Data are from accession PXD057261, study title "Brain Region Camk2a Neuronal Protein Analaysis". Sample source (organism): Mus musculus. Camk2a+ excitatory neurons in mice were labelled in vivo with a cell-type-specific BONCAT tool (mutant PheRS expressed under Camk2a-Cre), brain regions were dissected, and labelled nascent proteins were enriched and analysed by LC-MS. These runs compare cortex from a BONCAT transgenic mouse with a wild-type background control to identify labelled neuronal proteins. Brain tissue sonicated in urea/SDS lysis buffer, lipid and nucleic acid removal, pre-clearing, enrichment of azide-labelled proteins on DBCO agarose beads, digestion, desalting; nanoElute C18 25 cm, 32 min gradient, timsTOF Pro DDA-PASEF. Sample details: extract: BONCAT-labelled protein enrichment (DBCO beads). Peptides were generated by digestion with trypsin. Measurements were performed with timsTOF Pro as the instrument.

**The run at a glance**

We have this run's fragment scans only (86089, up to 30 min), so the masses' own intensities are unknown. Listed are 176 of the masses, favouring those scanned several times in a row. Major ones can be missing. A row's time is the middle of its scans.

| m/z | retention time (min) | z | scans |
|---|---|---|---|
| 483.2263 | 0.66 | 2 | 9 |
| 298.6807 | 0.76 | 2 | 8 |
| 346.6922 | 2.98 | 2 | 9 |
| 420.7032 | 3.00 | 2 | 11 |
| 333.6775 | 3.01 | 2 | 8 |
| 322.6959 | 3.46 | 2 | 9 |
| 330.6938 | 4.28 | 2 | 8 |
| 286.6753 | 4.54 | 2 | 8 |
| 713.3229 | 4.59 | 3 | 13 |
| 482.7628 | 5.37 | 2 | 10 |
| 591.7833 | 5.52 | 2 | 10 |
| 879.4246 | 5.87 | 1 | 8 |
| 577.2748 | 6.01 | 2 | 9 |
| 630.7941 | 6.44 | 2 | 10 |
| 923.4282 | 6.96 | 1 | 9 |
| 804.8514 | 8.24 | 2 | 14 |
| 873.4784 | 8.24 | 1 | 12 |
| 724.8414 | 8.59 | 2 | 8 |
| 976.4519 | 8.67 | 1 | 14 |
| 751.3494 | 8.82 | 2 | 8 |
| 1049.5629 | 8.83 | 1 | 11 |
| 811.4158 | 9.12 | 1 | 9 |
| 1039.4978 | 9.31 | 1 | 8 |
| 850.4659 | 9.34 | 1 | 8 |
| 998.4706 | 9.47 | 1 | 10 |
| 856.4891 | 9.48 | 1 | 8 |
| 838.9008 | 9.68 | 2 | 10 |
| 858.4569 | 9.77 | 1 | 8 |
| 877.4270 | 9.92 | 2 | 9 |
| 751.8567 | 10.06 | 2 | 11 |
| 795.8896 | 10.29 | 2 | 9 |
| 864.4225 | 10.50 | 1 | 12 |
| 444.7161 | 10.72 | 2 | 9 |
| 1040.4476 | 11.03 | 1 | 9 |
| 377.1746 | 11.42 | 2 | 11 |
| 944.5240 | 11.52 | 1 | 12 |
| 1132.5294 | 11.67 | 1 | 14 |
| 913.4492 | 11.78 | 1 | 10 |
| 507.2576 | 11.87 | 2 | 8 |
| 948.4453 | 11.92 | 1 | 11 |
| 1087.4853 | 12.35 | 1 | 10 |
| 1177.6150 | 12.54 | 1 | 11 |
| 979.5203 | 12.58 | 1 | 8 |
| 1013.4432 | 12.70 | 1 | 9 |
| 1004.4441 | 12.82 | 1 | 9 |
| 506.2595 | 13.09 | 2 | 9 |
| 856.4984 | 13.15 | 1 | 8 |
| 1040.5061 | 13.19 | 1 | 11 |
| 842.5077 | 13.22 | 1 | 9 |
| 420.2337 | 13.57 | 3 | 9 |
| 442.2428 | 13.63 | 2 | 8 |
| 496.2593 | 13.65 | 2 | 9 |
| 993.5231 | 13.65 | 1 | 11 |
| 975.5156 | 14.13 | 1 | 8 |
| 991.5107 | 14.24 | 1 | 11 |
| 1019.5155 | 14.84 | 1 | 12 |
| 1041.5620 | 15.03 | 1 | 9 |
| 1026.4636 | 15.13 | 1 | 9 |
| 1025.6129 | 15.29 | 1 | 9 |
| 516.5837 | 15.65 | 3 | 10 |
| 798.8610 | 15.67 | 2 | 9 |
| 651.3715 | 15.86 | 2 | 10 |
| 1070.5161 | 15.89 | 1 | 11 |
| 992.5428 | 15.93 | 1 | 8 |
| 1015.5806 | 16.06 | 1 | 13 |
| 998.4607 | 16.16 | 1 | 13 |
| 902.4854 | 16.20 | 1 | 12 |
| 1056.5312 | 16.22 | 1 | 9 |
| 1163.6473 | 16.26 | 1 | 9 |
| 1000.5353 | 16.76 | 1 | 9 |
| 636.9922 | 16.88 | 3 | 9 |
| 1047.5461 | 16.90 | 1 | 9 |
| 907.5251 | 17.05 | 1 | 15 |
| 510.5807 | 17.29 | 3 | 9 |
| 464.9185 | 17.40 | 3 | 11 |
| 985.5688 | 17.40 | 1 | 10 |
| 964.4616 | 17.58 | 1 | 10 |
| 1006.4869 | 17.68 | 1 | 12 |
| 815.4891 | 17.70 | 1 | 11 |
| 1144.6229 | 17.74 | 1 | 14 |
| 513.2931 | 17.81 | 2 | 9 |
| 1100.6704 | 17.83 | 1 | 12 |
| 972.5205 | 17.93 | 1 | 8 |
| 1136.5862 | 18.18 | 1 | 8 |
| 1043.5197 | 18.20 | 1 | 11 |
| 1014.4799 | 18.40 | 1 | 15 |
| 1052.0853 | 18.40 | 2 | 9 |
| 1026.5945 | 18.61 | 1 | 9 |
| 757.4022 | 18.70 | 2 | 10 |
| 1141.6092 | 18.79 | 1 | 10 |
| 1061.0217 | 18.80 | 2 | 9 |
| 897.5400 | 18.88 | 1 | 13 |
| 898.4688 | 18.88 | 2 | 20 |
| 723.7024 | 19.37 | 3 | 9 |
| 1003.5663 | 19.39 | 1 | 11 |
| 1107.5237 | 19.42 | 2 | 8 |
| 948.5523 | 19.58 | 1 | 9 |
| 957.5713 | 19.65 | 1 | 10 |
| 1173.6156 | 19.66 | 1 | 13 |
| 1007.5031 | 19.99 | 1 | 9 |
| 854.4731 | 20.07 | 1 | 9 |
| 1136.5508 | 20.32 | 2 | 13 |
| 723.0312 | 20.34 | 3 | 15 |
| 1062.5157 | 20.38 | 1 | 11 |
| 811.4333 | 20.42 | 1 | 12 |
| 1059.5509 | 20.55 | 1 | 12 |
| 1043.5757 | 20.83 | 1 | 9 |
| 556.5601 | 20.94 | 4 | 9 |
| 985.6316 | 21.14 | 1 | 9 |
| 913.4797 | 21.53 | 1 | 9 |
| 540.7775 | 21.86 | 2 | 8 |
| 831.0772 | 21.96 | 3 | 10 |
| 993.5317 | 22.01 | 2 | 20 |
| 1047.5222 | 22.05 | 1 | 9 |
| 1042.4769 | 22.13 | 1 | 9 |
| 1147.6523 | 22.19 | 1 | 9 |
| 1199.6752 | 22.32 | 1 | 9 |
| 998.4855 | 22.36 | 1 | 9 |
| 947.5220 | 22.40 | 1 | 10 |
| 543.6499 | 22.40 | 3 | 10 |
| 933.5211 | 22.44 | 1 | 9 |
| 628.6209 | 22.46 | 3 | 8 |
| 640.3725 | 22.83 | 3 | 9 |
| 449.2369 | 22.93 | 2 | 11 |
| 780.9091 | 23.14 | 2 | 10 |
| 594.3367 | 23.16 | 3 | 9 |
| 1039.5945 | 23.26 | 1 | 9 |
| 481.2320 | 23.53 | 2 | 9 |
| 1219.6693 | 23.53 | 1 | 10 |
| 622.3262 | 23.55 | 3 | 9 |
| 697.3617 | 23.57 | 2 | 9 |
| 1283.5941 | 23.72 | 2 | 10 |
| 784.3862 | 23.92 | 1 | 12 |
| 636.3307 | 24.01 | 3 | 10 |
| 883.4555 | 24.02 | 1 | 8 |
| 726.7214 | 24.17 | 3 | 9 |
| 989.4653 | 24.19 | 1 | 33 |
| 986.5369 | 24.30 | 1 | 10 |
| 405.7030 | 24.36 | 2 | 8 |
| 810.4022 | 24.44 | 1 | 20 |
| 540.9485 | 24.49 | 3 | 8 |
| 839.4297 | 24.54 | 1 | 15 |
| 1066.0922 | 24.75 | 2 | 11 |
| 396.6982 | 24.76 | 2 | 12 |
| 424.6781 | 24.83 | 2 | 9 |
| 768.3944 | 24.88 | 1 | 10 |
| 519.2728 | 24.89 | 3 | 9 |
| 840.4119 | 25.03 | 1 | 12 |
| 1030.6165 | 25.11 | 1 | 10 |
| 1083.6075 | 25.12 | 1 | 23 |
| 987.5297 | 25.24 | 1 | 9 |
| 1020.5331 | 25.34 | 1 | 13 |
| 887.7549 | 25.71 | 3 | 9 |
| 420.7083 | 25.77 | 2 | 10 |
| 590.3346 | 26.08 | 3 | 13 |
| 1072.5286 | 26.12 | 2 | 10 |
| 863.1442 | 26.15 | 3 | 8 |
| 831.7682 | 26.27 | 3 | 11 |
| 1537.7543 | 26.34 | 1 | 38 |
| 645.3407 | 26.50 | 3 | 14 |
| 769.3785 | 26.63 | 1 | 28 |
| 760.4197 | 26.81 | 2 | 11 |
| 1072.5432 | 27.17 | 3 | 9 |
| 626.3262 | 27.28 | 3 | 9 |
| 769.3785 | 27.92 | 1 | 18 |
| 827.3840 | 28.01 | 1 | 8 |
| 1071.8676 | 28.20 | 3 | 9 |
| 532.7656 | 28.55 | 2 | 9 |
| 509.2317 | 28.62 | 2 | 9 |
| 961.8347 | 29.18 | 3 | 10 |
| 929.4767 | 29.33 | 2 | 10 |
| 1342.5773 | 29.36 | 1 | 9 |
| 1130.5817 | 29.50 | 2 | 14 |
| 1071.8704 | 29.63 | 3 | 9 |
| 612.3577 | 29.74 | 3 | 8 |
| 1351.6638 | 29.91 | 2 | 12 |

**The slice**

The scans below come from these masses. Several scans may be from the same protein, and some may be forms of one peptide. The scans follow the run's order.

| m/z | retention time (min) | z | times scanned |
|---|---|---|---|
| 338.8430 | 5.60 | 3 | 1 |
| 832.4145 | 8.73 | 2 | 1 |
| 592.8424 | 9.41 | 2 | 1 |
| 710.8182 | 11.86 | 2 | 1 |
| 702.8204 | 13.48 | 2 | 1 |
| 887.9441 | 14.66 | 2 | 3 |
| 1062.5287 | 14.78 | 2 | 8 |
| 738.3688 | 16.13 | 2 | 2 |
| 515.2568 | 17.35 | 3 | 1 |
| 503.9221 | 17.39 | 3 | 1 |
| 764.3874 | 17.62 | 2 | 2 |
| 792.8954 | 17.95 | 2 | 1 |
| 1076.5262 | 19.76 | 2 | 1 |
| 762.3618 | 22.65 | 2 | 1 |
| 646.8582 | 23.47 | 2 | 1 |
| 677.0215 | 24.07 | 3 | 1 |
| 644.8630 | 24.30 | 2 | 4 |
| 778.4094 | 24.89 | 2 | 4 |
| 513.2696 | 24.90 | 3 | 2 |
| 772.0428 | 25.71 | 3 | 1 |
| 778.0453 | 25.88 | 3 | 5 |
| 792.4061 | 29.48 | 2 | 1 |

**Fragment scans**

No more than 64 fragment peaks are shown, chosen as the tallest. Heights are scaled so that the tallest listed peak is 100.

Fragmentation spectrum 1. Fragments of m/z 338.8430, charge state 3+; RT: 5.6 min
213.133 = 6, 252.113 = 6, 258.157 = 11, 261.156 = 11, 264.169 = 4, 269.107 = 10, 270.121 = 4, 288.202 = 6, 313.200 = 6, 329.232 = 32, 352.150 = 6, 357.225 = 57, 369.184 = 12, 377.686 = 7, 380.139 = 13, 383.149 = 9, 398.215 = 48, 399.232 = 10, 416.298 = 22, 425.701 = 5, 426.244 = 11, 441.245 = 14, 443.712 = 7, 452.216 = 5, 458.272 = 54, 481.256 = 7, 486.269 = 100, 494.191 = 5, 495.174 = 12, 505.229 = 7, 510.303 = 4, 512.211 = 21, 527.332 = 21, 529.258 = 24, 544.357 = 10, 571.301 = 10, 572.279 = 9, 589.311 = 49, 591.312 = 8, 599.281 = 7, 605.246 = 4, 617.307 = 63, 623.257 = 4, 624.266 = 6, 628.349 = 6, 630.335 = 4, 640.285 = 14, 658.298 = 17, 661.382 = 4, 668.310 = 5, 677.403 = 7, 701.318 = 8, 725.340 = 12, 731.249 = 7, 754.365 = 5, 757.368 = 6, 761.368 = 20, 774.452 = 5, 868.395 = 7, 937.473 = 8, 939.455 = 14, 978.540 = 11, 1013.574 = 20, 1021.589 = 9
Proposed peptide: RTVEMHNK
ID confidence: 99%
Matched peaks: b2 at 258.16, y2 at 261.16, internal MH at 269.11, a3 at 329.23, b3 at 357.23, b6²⁺ at 377.69, internal MHN at 383.15, y3 at 398.22, b7-H2O²⁺ at 425.70, a4 at 458.27, b4 at 486.27, y4 at 529.26, a5 at 589.31, b5 at 617.31, y5-H2O at 640.29, y5 at 658.30, b6 at 754.37, y6 at 757.37

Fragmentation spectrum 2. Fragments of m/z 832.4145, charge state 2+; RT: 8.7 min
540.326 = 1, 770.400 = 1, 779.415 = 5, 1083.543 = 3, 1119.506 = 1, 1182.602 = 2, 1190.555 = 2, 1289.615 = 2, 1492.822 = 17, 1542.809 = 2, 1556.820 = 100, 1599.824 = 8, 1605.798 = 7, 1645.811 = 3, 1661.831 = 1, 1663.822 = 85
Proposed peptide: RAAQLC[+57.0215]GAGM[+31.9898]AAVVEK
ID confidence: 35%
Matched peaks: b5 at 540.33, b11 at 1119.51, b12 at 1190.56, b13 at 1289.62, p at 1663.82

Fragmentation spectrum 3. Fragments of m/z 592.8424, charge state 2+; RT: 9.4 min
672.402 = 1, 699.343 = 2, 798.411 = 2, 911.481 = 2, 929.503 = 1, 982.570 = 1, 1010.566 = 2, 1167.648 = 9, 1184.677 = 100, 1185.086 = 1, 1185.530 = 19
Proposed peptide: RVQEGEVLVR
ID confidence: 90%
Matched peaks: y6 at 672.40, b6 at 699.34, b7 at 798.41, b8 at 911.48, y8 at 929.50, a9 at 982.57, b9 at 1010.57, p at 1184.68

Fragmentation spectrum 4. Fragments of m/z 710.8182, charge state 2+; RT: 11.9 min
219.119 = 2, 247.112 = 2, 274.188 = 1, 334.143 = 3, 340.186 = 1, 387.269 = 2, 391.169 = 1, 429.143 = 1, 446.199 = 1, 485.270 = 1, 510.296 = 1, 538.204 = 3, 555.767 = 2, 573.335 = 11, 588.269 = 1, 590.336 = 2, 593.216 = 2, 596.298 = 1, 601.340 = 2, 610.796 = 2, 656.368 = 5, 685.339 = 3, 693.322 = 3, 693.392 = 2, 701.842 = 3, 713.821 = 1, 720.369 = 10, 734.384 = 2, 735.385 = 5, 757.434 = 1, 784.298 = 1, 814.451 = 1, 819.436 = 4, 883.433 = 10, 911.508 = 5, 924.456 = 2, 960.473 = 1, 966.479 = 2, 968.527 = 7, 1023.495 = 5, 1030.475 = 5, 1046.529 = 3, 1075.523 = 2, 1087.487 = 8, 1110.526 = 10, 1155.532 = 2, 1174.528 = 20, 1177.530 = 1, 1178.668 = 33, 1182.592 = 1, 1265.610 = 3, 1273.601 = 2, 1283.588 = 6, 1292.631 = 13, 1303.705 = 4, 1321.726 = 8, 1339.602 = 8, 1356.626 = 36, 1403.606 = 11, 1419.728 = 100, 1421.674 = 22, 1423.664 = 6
Proposed peptide: M[+15.9949]VSGMYM[+31.9898]GELVR
ID confidence: 25%
Alternatives: M[+15.9949]VSGM[+31.9898]YMGELVR (confidence 15%)
Positional isomers that this scan does not fully resolve.
Matched peaks (top candidate): a2 at 219.12, b2 at 247.11, y2 at 274.19, b3 at 334.14, y3 at 387.27, b4 at 391.17, y5 at 573.34, b7-CH4SO at 784.30, y8 at 1030.48, y9 at 1087.49, y10 at 1174.53, y11 at 1273.60

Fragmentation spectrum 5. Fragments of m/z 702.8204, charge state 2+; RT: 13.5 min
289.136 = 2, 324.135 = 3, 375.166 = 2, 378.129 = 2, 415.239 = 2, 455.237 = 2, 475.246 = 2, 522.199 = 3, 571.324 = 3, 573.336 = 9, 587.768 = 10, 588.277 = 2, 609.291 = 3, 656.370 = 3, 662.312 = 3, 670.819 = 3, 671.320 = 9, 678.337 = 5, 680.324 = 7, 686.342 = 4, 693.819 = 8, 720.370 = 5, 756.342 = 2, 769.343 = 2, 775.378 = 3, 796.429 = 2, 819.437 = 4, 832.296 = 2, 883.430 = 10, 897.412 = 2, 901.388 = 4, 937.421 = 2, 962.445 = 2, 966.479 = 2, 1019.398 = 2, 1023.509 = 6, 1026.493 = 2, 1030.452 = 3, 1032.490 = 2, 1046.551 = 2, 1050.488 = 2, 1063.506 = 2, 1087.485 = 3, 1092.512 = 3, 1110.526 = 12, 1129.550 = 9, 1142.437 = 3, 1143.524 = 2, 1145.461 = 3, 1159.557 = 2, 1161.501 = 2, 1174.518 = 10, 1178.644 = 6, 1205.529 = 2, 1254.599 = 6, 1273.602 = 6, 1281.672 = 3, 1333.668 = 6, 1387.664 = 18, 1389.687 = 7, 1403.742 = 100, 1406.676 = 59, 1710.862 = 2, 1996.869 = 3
Proposed peptide: MVSGM[+15.9949]YM[+15.9949]GELVR
ID confidence: 99%
Matched peaks: b4 at 375.17, b5 at 522.20, y5 at 573.34, y10²⁺ at 587.77, y6-CH4SO at 656.37, p-CH4SO²⁺ at 670.82, p-H2O²⁺ at 693.82, y6 at 720.37, y7-CH4SO at 819.44, b7 at 832.30, y7 at 883.43, y8 at 1030.45, y9 at 1087.49, y10-CH4SO at 1110.53, y10 at 1174.52, y11 at 1273.60

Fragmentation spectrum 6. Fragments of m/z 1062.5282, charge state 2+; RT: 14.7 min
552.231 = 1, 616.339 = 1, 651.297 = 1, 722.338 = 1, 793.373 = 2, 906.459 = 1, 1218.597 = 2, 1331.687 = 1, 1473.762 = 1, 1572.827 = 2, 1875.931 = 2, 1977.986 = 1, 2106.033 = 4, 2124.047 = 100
Proposed peptide: FTTSDVAAIETDKEGVQNAK
ID confidence: 90%
Matched peaks: b5 at 552.23, y6 at 616.34, b6 at 651.30, b7 at 722.34, b8 at 793.37, b9 at 906.46, y11 at 1218.60, y12 at 1331.69, y14 at 1473.76, y15 at 1572.83, y18 at 1875.93, p at 2124.05

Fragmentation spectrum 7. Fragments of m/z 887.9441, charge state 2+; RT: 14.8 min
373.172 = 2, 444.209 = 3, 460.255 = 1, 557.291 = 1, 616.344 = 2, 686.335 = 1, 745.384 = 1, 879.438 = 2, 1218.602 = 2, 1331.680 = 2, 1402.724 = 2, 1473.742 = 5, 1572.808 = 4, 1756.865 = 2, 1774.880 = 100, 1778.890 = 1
Compared with scan 6, this peptide measures about 349.17 Da lighter. The peaks in common include that scan's y6, y11, y12, y14 and y15. Shifted by that mass: that scan's b7 to 373.17 (b4 here), b8 to 444.21 (b5 here), b9 to 557.29 (b6 here).
Proposed peptide: SDVAAIETDKEGVQNAK
ID confidence: 99%
Matched peaks: b4 at 373.17, b5 at 444.21, y4 at 460.26, b6 at 557.29, y6 at 616.34, b7 at 686.34, y7 at 745.38, p-NH3²⁺ at 879.44, y11 at 1218.60, y12 at 1331.68, y13 at 1402.72, y14 at 1473.74, y15 at 1572.81, p at 1774.88

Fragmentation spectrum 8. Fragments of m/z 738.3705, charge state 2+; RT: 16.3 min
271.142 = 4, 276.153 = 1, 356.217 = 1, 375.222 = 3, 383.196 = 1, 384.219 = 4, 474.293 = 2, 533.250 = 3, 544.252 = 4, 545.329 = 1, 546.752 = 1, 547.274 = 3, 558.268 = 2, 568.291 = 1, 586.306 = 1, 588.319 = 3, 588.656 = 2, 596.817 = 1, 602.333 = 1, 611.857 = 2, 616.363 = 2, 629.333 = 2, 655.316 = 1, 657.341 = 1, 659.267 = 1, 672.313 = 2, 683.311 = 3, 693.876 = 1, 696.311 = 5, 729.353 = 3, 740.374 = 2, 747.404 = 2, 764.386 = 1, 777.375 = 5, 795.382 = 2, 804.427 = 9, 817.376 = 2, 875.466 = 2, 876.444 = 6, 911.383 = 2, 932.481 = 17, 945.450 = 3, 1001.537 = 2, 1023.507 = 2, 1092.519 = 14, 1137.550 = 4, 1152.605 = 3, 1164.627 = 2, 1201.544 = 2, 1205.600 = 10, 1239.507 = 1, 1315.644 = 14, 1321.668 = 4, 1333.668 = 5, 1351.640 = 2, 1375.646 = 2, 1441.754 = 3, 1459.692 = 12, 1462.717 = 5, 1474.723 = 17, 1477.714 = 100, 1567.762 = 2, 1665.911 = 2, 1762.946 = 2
Proposed peptide: AAQLC[+57.0215]GAGMAAVVEK
ID confidence: 99%
Matched peaks: b3 at 271.14, y2 at 276.15, y3 at 375.22, b4 at 384.22, y4 at 474.29, b5 at 544.25, y5 at 545.33, y11²⁺ at 546.75, y6 at 616.36, b7 at 672.31, p-H2O²⁺ at 729.35, y7 at 747.40, y8 at 804.43, y9 at 875.47, y10 at 932.48, y11 at 1092.52, y12 at 1205.60, y13-H2O at 1315.64, y13 at 1333.67

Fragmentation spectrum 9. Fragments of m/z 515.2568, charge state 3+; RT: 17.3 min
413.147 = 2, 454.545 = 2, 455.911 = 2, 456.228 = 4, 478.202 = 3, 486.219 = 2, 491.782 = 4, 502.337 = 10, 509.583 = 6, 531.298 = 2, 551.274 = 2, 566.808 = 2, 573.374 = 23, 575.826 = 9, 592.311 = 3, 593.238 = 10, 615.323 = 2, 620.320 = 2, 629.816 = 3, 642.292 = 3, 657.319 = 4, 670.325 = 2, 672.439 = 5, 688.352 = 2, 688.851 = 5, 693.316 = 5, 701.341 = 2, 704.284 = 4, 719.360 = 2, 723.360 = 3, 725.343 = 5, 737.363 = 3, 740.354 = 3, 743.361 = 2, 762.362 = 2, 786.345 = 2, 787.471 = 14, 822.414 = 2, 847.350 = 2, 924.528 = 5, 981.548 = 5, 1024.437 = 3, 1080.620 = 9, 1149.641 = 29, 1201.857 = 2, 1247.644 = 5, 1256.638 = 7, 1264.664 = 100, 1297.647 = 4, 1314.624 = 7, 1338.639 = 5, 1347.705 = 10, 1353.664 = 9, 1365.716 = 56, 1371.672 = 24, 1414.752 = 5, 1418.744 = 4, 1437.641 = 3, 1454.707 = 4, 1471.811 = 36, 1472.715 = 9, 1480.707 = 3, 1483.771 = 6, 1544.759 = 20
Proposed peptide: not identified

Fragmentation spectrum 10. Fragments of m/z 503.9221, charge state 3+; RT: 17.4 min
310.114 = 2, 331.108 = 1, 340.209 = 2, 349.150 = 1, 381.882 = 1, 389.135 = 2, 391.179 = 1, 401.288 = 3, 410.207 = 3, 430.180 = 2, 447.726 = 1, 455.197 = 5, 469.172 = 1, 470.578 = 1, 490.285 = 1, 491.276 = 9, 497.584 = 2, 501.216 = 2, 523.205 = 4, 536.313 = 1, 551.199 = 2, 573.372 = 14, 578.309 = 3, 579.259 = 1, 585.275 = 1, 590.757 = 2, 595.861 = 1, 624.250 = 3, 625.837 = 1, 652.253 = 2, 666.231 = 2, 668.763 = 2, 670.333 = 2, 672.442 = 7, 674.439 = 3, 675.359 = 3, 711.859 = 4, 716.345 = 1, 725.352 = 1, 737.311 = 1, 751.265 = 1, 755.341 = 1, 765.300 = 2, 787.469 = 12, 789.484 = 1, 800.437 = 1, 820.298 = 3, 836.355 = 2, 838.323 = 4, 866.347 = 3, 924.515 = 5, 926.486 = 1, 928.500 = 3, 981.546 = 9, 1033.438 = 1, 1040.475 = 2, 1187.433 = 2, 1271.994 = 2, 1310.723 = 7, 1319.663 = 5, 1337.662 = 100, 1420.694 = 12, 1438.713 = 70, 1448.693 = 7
Proposed peptide: ATD[-18.0106]C[+57.0215]VGHDVATLLR
ID confidence: 50%
Alternatives: AT[-18.0106]DC[+57.0215]VGHDVATLLR (confidence 40%)
Positional isomers that this scan does not fully resolve.
Matched peaks (top candidate): internal GHD at 310.11, y3 at 401.29, y9²⁺ at 491.28, y5 at 573.37, y6 at 672.44, y7 at 787.47, b8-H2O at 820.30, b8 at 838.32, y9 at 981.55, y12-H2O at 1319.66, y12 at 1337.66, y13-H2O at 1420.69, y13 at 1438.71

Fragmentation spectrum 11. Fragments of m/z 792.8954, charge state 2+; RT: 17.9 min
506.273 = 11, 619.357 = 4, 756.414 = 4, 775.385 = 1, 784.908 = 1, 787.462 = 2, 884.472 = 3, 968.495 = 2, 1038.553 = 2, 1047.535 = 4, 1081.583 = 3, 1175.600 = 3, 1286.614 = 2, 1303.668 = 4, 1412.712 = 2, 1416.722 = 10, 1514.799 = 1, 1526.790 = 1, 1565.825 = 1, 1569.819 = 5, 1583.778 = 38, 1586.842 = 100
Proposed peptide: ATDC[+57.0215]VGH[+57.0215]DVATLLR
ID confidence: 40%
Matched peaks: y7 at 787.46, y9 at 1038.55, y12 at 1412.71

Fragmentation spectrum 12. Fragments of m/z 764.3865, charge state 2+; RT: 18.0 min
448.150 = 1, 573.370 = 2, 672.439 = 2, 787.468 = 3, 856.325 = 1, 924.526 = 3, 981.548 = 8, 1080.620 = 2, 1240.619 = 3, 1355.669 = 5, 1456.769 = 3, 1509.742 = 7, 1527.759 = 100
Proposed peptide: ATDC[+57.0215]VGHDVATLLR
ID confidence: 99%
Matched peaks: b4 at 448.15, y5 at 573.37, y6 at 672.44, y7 at 787.47, b8 at 856.33, y8 at 924.53, y9 at 981.55, y10 at 1080.62, y12 at 1355.67, p at 1527.76

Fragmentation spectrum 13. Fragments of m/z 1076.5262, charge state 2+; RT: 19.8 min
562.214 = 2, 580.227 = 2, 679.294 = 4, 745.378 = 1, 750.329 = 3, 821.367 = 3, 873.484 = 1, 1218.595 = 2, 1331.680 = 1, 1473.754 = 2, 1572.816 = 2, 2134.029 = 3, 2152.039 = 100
Proposed peptide: [+27.9949]-FTTSDVAAIETDKEGVQNAK
ID confidence: 35%
Matched peaks: b5-H2O at 562.21, b5 at 580.23, b6 at 679.29, y7 at 745.38, b7 at 750.33, b8 at 821.37, y8 at 873.48, y11 at 1218.60, y12 at 1331.68, y14 at 1473.75, y15 at 1572.82, p at 2152.04

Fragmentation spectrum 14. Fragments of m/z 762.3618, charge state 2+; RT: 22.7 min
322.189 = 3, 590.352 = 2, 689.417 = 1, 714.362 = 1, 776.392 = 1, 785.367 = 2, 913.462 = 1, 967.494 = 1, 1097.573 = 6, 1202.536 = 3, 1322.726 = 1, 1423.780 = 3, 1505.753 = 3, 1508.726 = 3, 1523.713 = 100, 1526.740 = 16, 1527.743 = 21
Proposed peptide: [-17.0265]-QAEDIRDIYDFR
ID confidence: 60%
Matched peaks: y2 at 322.19, y8 at 1097.57, b10 at 1202.54, p at 1523.71

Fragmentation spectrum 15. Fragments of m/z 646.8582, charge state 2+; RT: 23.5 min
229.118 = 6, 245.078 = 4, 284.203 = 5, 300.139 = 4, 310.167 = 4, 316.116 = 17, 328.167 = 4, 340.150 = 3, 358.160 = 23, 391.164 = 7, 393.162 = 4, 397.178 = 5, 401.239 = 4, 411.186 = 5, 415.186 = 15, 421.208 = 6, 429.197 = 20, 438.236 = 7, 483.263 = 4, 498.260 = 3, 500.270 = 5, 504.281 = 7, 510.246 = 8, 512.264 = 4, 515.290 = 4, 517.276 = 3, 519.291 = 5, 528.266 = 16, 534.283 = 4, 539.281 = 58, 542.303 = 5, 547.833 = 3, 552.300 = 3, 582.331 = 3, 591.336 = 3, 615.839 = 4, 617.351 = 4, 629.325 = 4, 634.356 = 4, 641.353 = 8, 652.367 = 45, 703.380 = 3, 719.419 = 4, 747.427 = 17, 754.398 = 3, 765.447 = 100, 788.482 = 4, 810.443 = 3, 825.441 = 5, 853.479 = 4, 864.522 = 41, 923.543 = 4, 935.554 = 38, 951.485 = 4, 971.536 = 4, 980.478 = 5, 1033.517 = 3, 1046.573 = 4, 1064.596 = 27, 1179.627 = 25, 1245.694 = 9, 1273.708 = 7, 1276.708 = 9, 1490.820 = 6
Proposed peptide: IDEAVLITW[+3.9949]TK
ID confidence: 90%
Matched peaks: b2 at 229.12, internal DE at 245.08, internal DEA at 316.12, b3-H2O at 340.15, b3 at 358.16, b4-H2O at 411.19, y3-NH3 at 421.21, b4 at 429.20, y3 at 438.24, a5 at 500.27, b5 at 528.27, y4 at 539.28, y5-H2O at 634.36, b6 at 641.35, y5 at 652.37, y6 at 765.45, y7 at 864.52, y8 at 935.55, y9 at 1064.60, y10 at 1179.63

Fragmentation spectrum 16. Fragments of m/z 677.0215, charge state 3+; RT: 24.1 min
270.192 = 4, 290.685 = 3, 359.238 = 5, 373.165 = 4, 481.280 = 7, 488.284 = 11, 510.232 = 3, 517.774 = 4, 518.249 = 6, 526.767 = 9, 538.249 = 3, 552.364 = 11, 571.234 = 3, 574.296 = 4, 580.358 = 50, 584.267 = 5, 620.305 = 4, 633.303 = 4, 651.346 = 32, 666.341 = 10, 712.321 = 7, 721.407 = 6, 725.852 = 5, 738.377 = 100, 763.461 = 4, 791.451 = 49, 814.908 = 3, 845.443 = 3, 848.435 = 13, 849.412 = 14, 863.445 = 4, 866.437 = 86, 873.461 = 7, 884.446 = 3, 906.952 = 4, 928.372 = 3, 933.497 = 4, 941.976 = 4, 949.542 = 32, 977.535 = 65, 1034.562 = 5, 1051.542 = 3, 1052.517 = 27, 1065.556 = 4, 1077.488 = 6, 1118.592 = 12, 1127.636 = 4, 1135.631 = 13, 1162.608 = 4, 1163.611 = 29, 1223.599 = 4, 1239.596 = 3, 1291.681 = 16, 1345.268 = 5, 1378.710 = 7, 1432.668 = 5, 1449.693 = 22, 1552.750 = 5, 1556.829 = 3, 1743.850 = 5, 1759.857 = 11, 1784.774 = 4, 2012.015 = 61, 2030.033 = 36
Proposed peptide: LRPNVPNWWQSYEALR
ID confidence: 99%
Matched peaks: b2 at 270.19, b5²⁺ at 290.69, y3 at 359.24, internal WW at 373.17, y4 at 488.28, y8-NH3²⁺ at 518.25, y8²⁺ at 526.77, a5 at 552.36, b5 at 580.36, y5 at 651.35, internal PNWWQ at 712.32, y6 at 738.38, a7 at 763.46, b7 at 791.45, y7-H2O at 848.44, y7-NH3 at 849.41, y7 at 866.44, a8 at 949.54, b8 at 977.54, y8 at 1052.52, b9 at 1163.61, b10 at 1291.68, b11 at 1378.71, y11-NH3 at 1432.67, y11 at 1449.69, y14 at 1759.86

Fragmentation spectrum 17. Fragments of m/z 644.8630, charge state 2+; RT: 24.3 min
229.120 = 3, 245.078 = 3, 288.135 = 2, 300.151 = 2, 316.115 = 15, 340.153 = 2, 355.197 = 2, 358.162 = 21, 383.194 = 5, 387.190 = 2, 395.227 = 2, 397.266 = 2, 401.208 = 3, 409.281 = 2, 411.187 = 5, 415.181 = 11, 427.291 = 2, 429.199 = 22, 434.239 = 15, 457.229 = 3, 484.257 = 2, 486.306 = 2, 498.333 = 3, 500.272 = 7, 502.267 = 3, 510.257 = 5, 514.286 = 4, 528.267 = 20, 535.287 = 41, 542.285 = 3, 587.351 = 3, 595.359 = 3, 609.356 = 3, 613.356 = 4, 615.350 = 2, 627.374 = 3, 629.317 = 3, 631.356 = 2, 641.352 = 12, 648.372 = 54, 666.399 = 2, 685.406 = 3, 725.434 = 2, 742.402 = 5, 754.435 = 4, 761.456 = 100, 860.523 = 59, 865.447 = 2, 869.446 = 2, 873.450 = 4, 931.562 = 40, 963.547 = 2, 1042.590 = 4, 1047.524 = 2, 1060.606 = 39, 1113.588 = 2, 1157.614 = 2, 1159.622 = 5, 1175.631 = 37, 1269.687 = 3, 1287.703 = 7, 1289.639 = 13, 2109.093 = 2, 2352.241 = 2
Relative to scan 15, the neutral mass is about 3.99 Da lighter. Shared peaks include that scan's b2, b3, b4, b5 and b6. Moved by the same mass: scan 15's y3 to 434.24, y4 to 535.29, y5 to 648.37, y6 to 761.46, y7 to 860.52.
Proposed peptide: IDEAVLITWTK
ID confidence: 99%
Matched peaks: b2 at 229.12, internal DE at 245.08, internal TW at 288.14, internal DEA at 316.12, b3-H2O at 340.15, b3 at 358.16, b4-H2O at 411.19, internal DEAV at 415.18, internal VLIT at 427.29, b4 at 429.20, y3 at 434.24, a5 at 500.27, internal ITWT at 502.27, b5-H2O at 510.26, b5 at 528.27, y4 at 535.29, a6 at 613.36, b6 at 641.35, y5 at 648.37, b7 at 754.44, y6 at 761.46, y7 at 860.52, y8 at 931.56, y9-H2O at 1042.59, y9 at 1060.61, y10-H2O at 1157.61, y10 at 1175.63

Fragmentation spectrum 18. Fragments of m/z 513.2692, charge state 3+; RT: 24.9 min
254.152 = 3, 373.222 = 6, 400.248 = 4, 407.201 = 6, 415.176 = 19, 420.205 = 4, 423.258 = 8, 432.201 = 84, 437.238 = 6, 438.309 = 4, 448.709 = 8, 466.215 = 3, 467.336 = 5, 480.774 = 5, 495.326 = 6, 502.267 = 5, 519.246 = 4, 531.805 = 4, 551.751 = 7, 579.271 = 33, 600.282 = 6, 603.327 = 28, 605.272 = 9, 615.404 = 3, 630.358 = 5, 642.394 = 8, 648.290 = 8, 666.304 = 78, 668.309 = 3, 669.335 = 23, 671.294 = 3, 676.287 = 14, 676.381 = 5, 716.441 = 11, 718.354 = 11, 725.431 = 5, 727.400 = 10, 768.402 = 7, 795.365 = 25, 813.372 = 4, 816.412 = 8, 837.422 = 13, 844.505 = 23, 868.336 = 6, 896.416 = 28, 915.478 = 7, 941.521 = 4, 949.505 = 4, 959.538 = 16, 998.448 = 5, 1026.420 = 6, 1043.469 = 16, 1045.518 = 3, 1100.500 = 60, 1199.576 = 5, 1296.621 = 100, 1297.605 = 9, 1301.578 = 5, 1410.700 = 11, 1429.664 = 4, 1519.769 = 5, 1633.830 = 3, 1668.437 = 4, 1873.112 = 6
Proposed peptide: KLPVGFT[-18.0106]FSFPC[+57.0215]R
ID confidence: 90%
Matched peaks: internal PVG at 254.15, y3-NH3 at 415.18, y3 at 432.20, b4 at 438.31, y7²⁺ at 448.71, a5 at 467.34, b5 at 495.33, y4 at 579.27, y10²⁺ at 600.28, b6 at 642.39, y5-H2O at 648.29, y5 at 666.30, b7 at 725.43, y6-H2O at 795.37, y6 at 813.37, y7 at 896.42, b9-H2O at 941.52, b9 at 959.54, y8 at 1043.47, y9 at 1100.50, y10 at 1199.58, y11 at 1296.62

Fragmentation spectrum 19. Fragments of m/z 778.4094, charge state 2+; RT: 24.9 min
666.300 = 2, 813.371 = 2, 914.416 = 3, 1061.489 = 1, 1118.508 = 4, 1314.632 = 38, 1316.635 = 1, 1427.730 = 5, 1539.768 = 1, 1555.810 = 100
Relative to scan 18, the neutral mass is about 18.02 Da heavier. Shared peaks include that scan's y5 and y6. Shifted by that mass: scan 18's y7 to 914.42, y8 to 1061.49, y9 to 1118.51, y11 to 1314.63.
Proposed peptide: KLPVGFTFSFPC[+57.0215]R
ID confidence: 99%
Matched peaks: y5 at 666.30, y6 at 813.37, y7 at 914.42, y8 at 1061.49, y9 at 1118.51, y11 at 1314.63, y12 at 1427.73, p at 1555.81

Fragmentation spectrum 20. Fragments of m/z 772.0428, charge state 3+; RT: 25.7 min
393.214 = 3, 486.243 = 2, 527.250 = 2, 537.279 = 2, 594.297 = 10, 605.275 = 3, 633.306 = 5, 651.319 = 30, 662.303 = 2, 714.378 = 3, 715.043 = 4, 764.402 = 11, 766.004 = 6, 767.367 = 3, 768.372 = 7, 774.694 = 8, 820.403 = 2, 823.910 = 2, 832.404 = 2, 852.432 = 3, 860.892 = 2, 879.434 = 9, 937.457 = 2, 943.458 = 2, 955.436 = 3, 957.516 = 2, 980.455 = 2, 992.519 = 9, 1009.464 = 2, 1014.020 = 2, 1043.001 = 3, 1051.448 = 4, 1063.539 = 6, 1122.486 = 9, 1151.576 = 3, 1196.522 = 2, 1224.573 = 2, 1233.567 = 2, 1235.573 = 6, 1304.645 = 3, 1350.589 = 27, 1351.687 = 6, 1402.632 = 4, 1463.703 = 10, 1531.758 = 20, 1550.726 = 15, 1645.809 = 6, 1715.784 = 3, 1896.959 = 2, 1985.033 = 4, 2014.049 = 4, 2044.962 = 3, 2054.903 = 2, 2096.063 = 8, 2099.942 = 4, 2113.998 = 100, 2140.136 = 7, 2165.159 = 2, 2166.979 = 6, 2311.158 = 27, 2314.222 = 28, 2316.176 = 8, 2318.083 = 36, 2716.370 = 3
Proposed peptide: SIPD[-18.0106]GTEHGDFLALDLGGTNFR
ID confidence: 10%
Alternatives: SIPDGTEHGD[-18.0106]FLALDLGGTNFR (confidence 10%); SIPDGT[-18.0106]EHGDFLALDLGGTNFR (confidence 10%)
Positional isomers that this scan does not fully resolve.
Matched peaks (top candidate): y4 at 537.28, y5 at 594.30, y6-H2O at 633.31, y6 at 651.32, y7 at 764.40, b16²⁺ at 832.40, y8 at 879.43, y9 at 992.52, y10 at 1063.54, b12-H2O at 1233.57, b15 at 1550.73, b16-H2O at 1645.81, y20 at 2114.00

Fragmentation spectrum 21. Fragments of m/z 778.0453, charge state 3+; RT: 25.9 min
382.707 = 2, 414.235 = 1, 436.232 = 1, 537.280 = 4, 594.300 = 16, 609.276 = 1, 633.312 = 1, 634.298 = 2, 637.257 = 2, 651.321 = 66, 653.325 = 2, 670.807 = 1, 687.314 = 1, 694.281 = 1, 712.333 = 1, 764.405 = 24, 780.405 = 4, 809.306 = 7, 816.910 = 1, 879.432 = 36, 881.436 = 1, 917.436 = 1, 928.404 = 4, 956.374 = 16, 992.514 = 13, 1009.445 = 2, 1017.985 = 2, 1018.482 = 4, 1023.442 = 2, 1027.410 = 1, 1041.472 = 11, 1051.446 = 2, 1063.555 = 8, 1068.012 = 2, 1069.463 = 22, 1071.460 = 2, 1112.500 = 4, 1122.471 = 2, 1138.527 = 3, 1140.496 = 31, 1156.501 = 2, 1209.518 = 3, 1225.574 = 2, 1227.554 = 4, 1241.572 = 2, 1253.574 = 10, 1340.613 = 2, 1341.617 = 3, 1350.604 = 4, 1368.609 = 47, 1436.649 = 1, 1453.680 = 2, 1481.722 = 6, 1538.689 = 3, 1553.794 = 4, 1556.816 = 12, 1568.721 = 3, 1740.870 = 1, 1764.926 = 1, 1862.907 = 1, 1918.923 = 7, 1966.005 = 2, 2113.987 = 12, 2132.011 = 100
Proposed peptide: SIPDGTEHGDFLALDLGGTNFR
ID confidence: 95%
Matched peaks: y7²⁺ at 382.71, y3 at 436.23, y4 at 537.28, y5 at 594.30, y6-H2O at 633.31, y6-NH3 at 634.30, internal PDGTEH at 637.26, y6 at 651.32, b13²⁺ at 670.81, y7 at 764.41, y15²⁺ at 816.91, y8 at 879.43, y16²⁺ at 881.44, y9 at 992.51, y19²⁺ at 1017.99, y19²⁺ 13C at 1018.48, y10 at 1063.56, b11 at 1156.50, b13 at 1340.61, b13 13C at 1341.62, b14 at 1453.68, b15 at 1568.72, y17 at 1862.91, y20-H2O at 2113.99, y20 at 2132.01

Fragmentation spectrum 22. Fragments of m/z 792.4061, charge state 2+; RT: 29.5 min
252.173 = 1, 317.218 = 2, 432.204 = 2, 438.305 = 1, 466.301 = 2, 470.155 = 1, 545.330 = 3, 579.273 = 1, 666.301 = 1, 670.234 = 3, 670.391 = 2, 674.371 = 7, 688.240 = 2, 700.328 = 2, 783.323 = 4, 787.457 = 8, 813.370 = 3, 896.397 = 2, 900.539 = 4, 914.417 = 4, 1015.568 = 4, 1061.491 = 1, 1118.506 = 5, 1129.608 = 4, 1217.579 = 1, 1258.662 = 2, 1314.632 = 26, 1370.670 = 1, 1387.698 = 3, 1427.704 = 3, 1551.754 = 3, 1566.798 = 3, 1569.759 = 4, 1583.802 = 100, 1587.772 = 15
Compared with scan 19, this peptide measures about 27.99 Da heavier. Recurring here: scan 19's y5, y6, y7, y8, y9, y11 and y12.
Proposed peptide: [+27.9949]-KLPVGFTFSFPC[+57.0215]R
ID confidence: 85%
Matched peaks: b2-H2O at 252.17, y3 at 432.20, a4 at 438.31, b4 at 466.30, y4 at 579.27, y5 at 666.30, b6 at 670.39, y6 at 813.37, y7-H2O at 896.40, y7 at 914.42, y8 at 1061.49, y9 at 1118.51, y10 at 1217.58, y11 at 1314.63, y12 at 1427.70, p at 1583.80

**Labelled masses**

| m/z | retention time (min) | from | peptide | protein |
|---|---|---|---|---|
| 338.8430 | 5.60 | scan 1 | RTVEMHNK | Hk1 |
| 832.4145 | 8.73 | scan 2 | RAAQLC[+57.0215]GAGM[+31.9898]AAVVEK (only a guess) | Hk1, if the peptide is right |
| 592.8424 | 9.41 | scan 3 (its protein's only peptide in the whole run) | RVQEGEVLVR | Hycc2 (rests on one peptide) |
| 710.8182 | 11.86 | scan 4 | M[+15.9949]VSGMYM[+31.9898]GELVR (only a guess) | Hk1, if the peptide is right |
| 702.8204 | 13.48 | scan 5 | MVSGM[+15.9949]YM[+15.9949]GELVR | Hk1 |
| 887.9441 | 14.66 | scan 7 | SDVAAIETDKEGVQNAK | Hk1 |
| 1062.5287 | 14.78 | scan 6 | FTTSDVAAIETDKEGVQNAK | Hk1 |
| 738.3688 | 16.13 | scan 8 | AAQLC[+57.0215]GAGMAAVVEK | Hk1 |
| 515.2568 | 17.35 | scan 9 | not assigned | - |
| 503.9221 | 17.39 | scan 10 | ATD[-18.0106]C[+57.0215]VGHDVATLLR (site uncertain) | Hk1 |
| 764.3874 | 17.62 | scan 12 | ATDC[+57.0215]VGHDVATLLR | Hk1 |
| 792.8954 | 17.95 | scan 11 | ATDC[+57.0215]VGH[+57.0215]DVATLLR (only a guess) | Hk1, if the peptide is right |
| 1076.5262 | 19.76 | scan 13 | [+27.9949]-FTTSDVAAIETDKEGVQNAK (only a guess) | Hk1, if the peptide is right |
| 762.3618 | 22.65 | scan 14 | [-17.0265]-QAEDIRDIYDFR (uncertain) | Camk1, if the peptide is right |
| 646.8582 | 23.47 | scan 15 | IDEAVLITW[+3.9949]TK | Hk1 |
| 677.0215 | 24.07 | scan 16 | LRPNVPNWWQSYEALR | Acvr1b |
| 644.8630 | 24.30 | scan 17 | IDEAVLITWTK | Hk1 |
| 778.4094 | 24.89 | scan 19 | KLPVGFTFSFPC[+57.0215]R | Hk1 |
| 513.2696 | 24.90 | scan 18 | KLPVGFT[-18.0106]FSFPC[+57.0215]R | Hk1 |
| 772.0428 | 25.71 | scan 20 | SIPD[-18.0106]GTEHGDFLALDLGGTNFR (only a guess) | Hk1, if the peptide is right |
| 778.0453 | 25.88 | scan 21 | SIPDGTEHGDFLALDLGGTNFR | Hk1 |
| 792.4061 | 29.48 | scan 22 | [+27.9949]-KLPVGFTFSFPC[+57.0215]R | Hk1 |

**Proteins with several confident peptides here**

- Scans 1, 5, 6, 7, 8, 10, 12, 15, 17, 18, 19, 21 and 22: 9 peptides of Hexokinase-1 (Hk1, P17710). These scans cover residues 203-215, 219-229, 352-363, 390-409, 574-595, 607-614, 681-694 and 886-900 of its 974 residues. Scans 2, 4, 11, 13 and 20 may belong here too.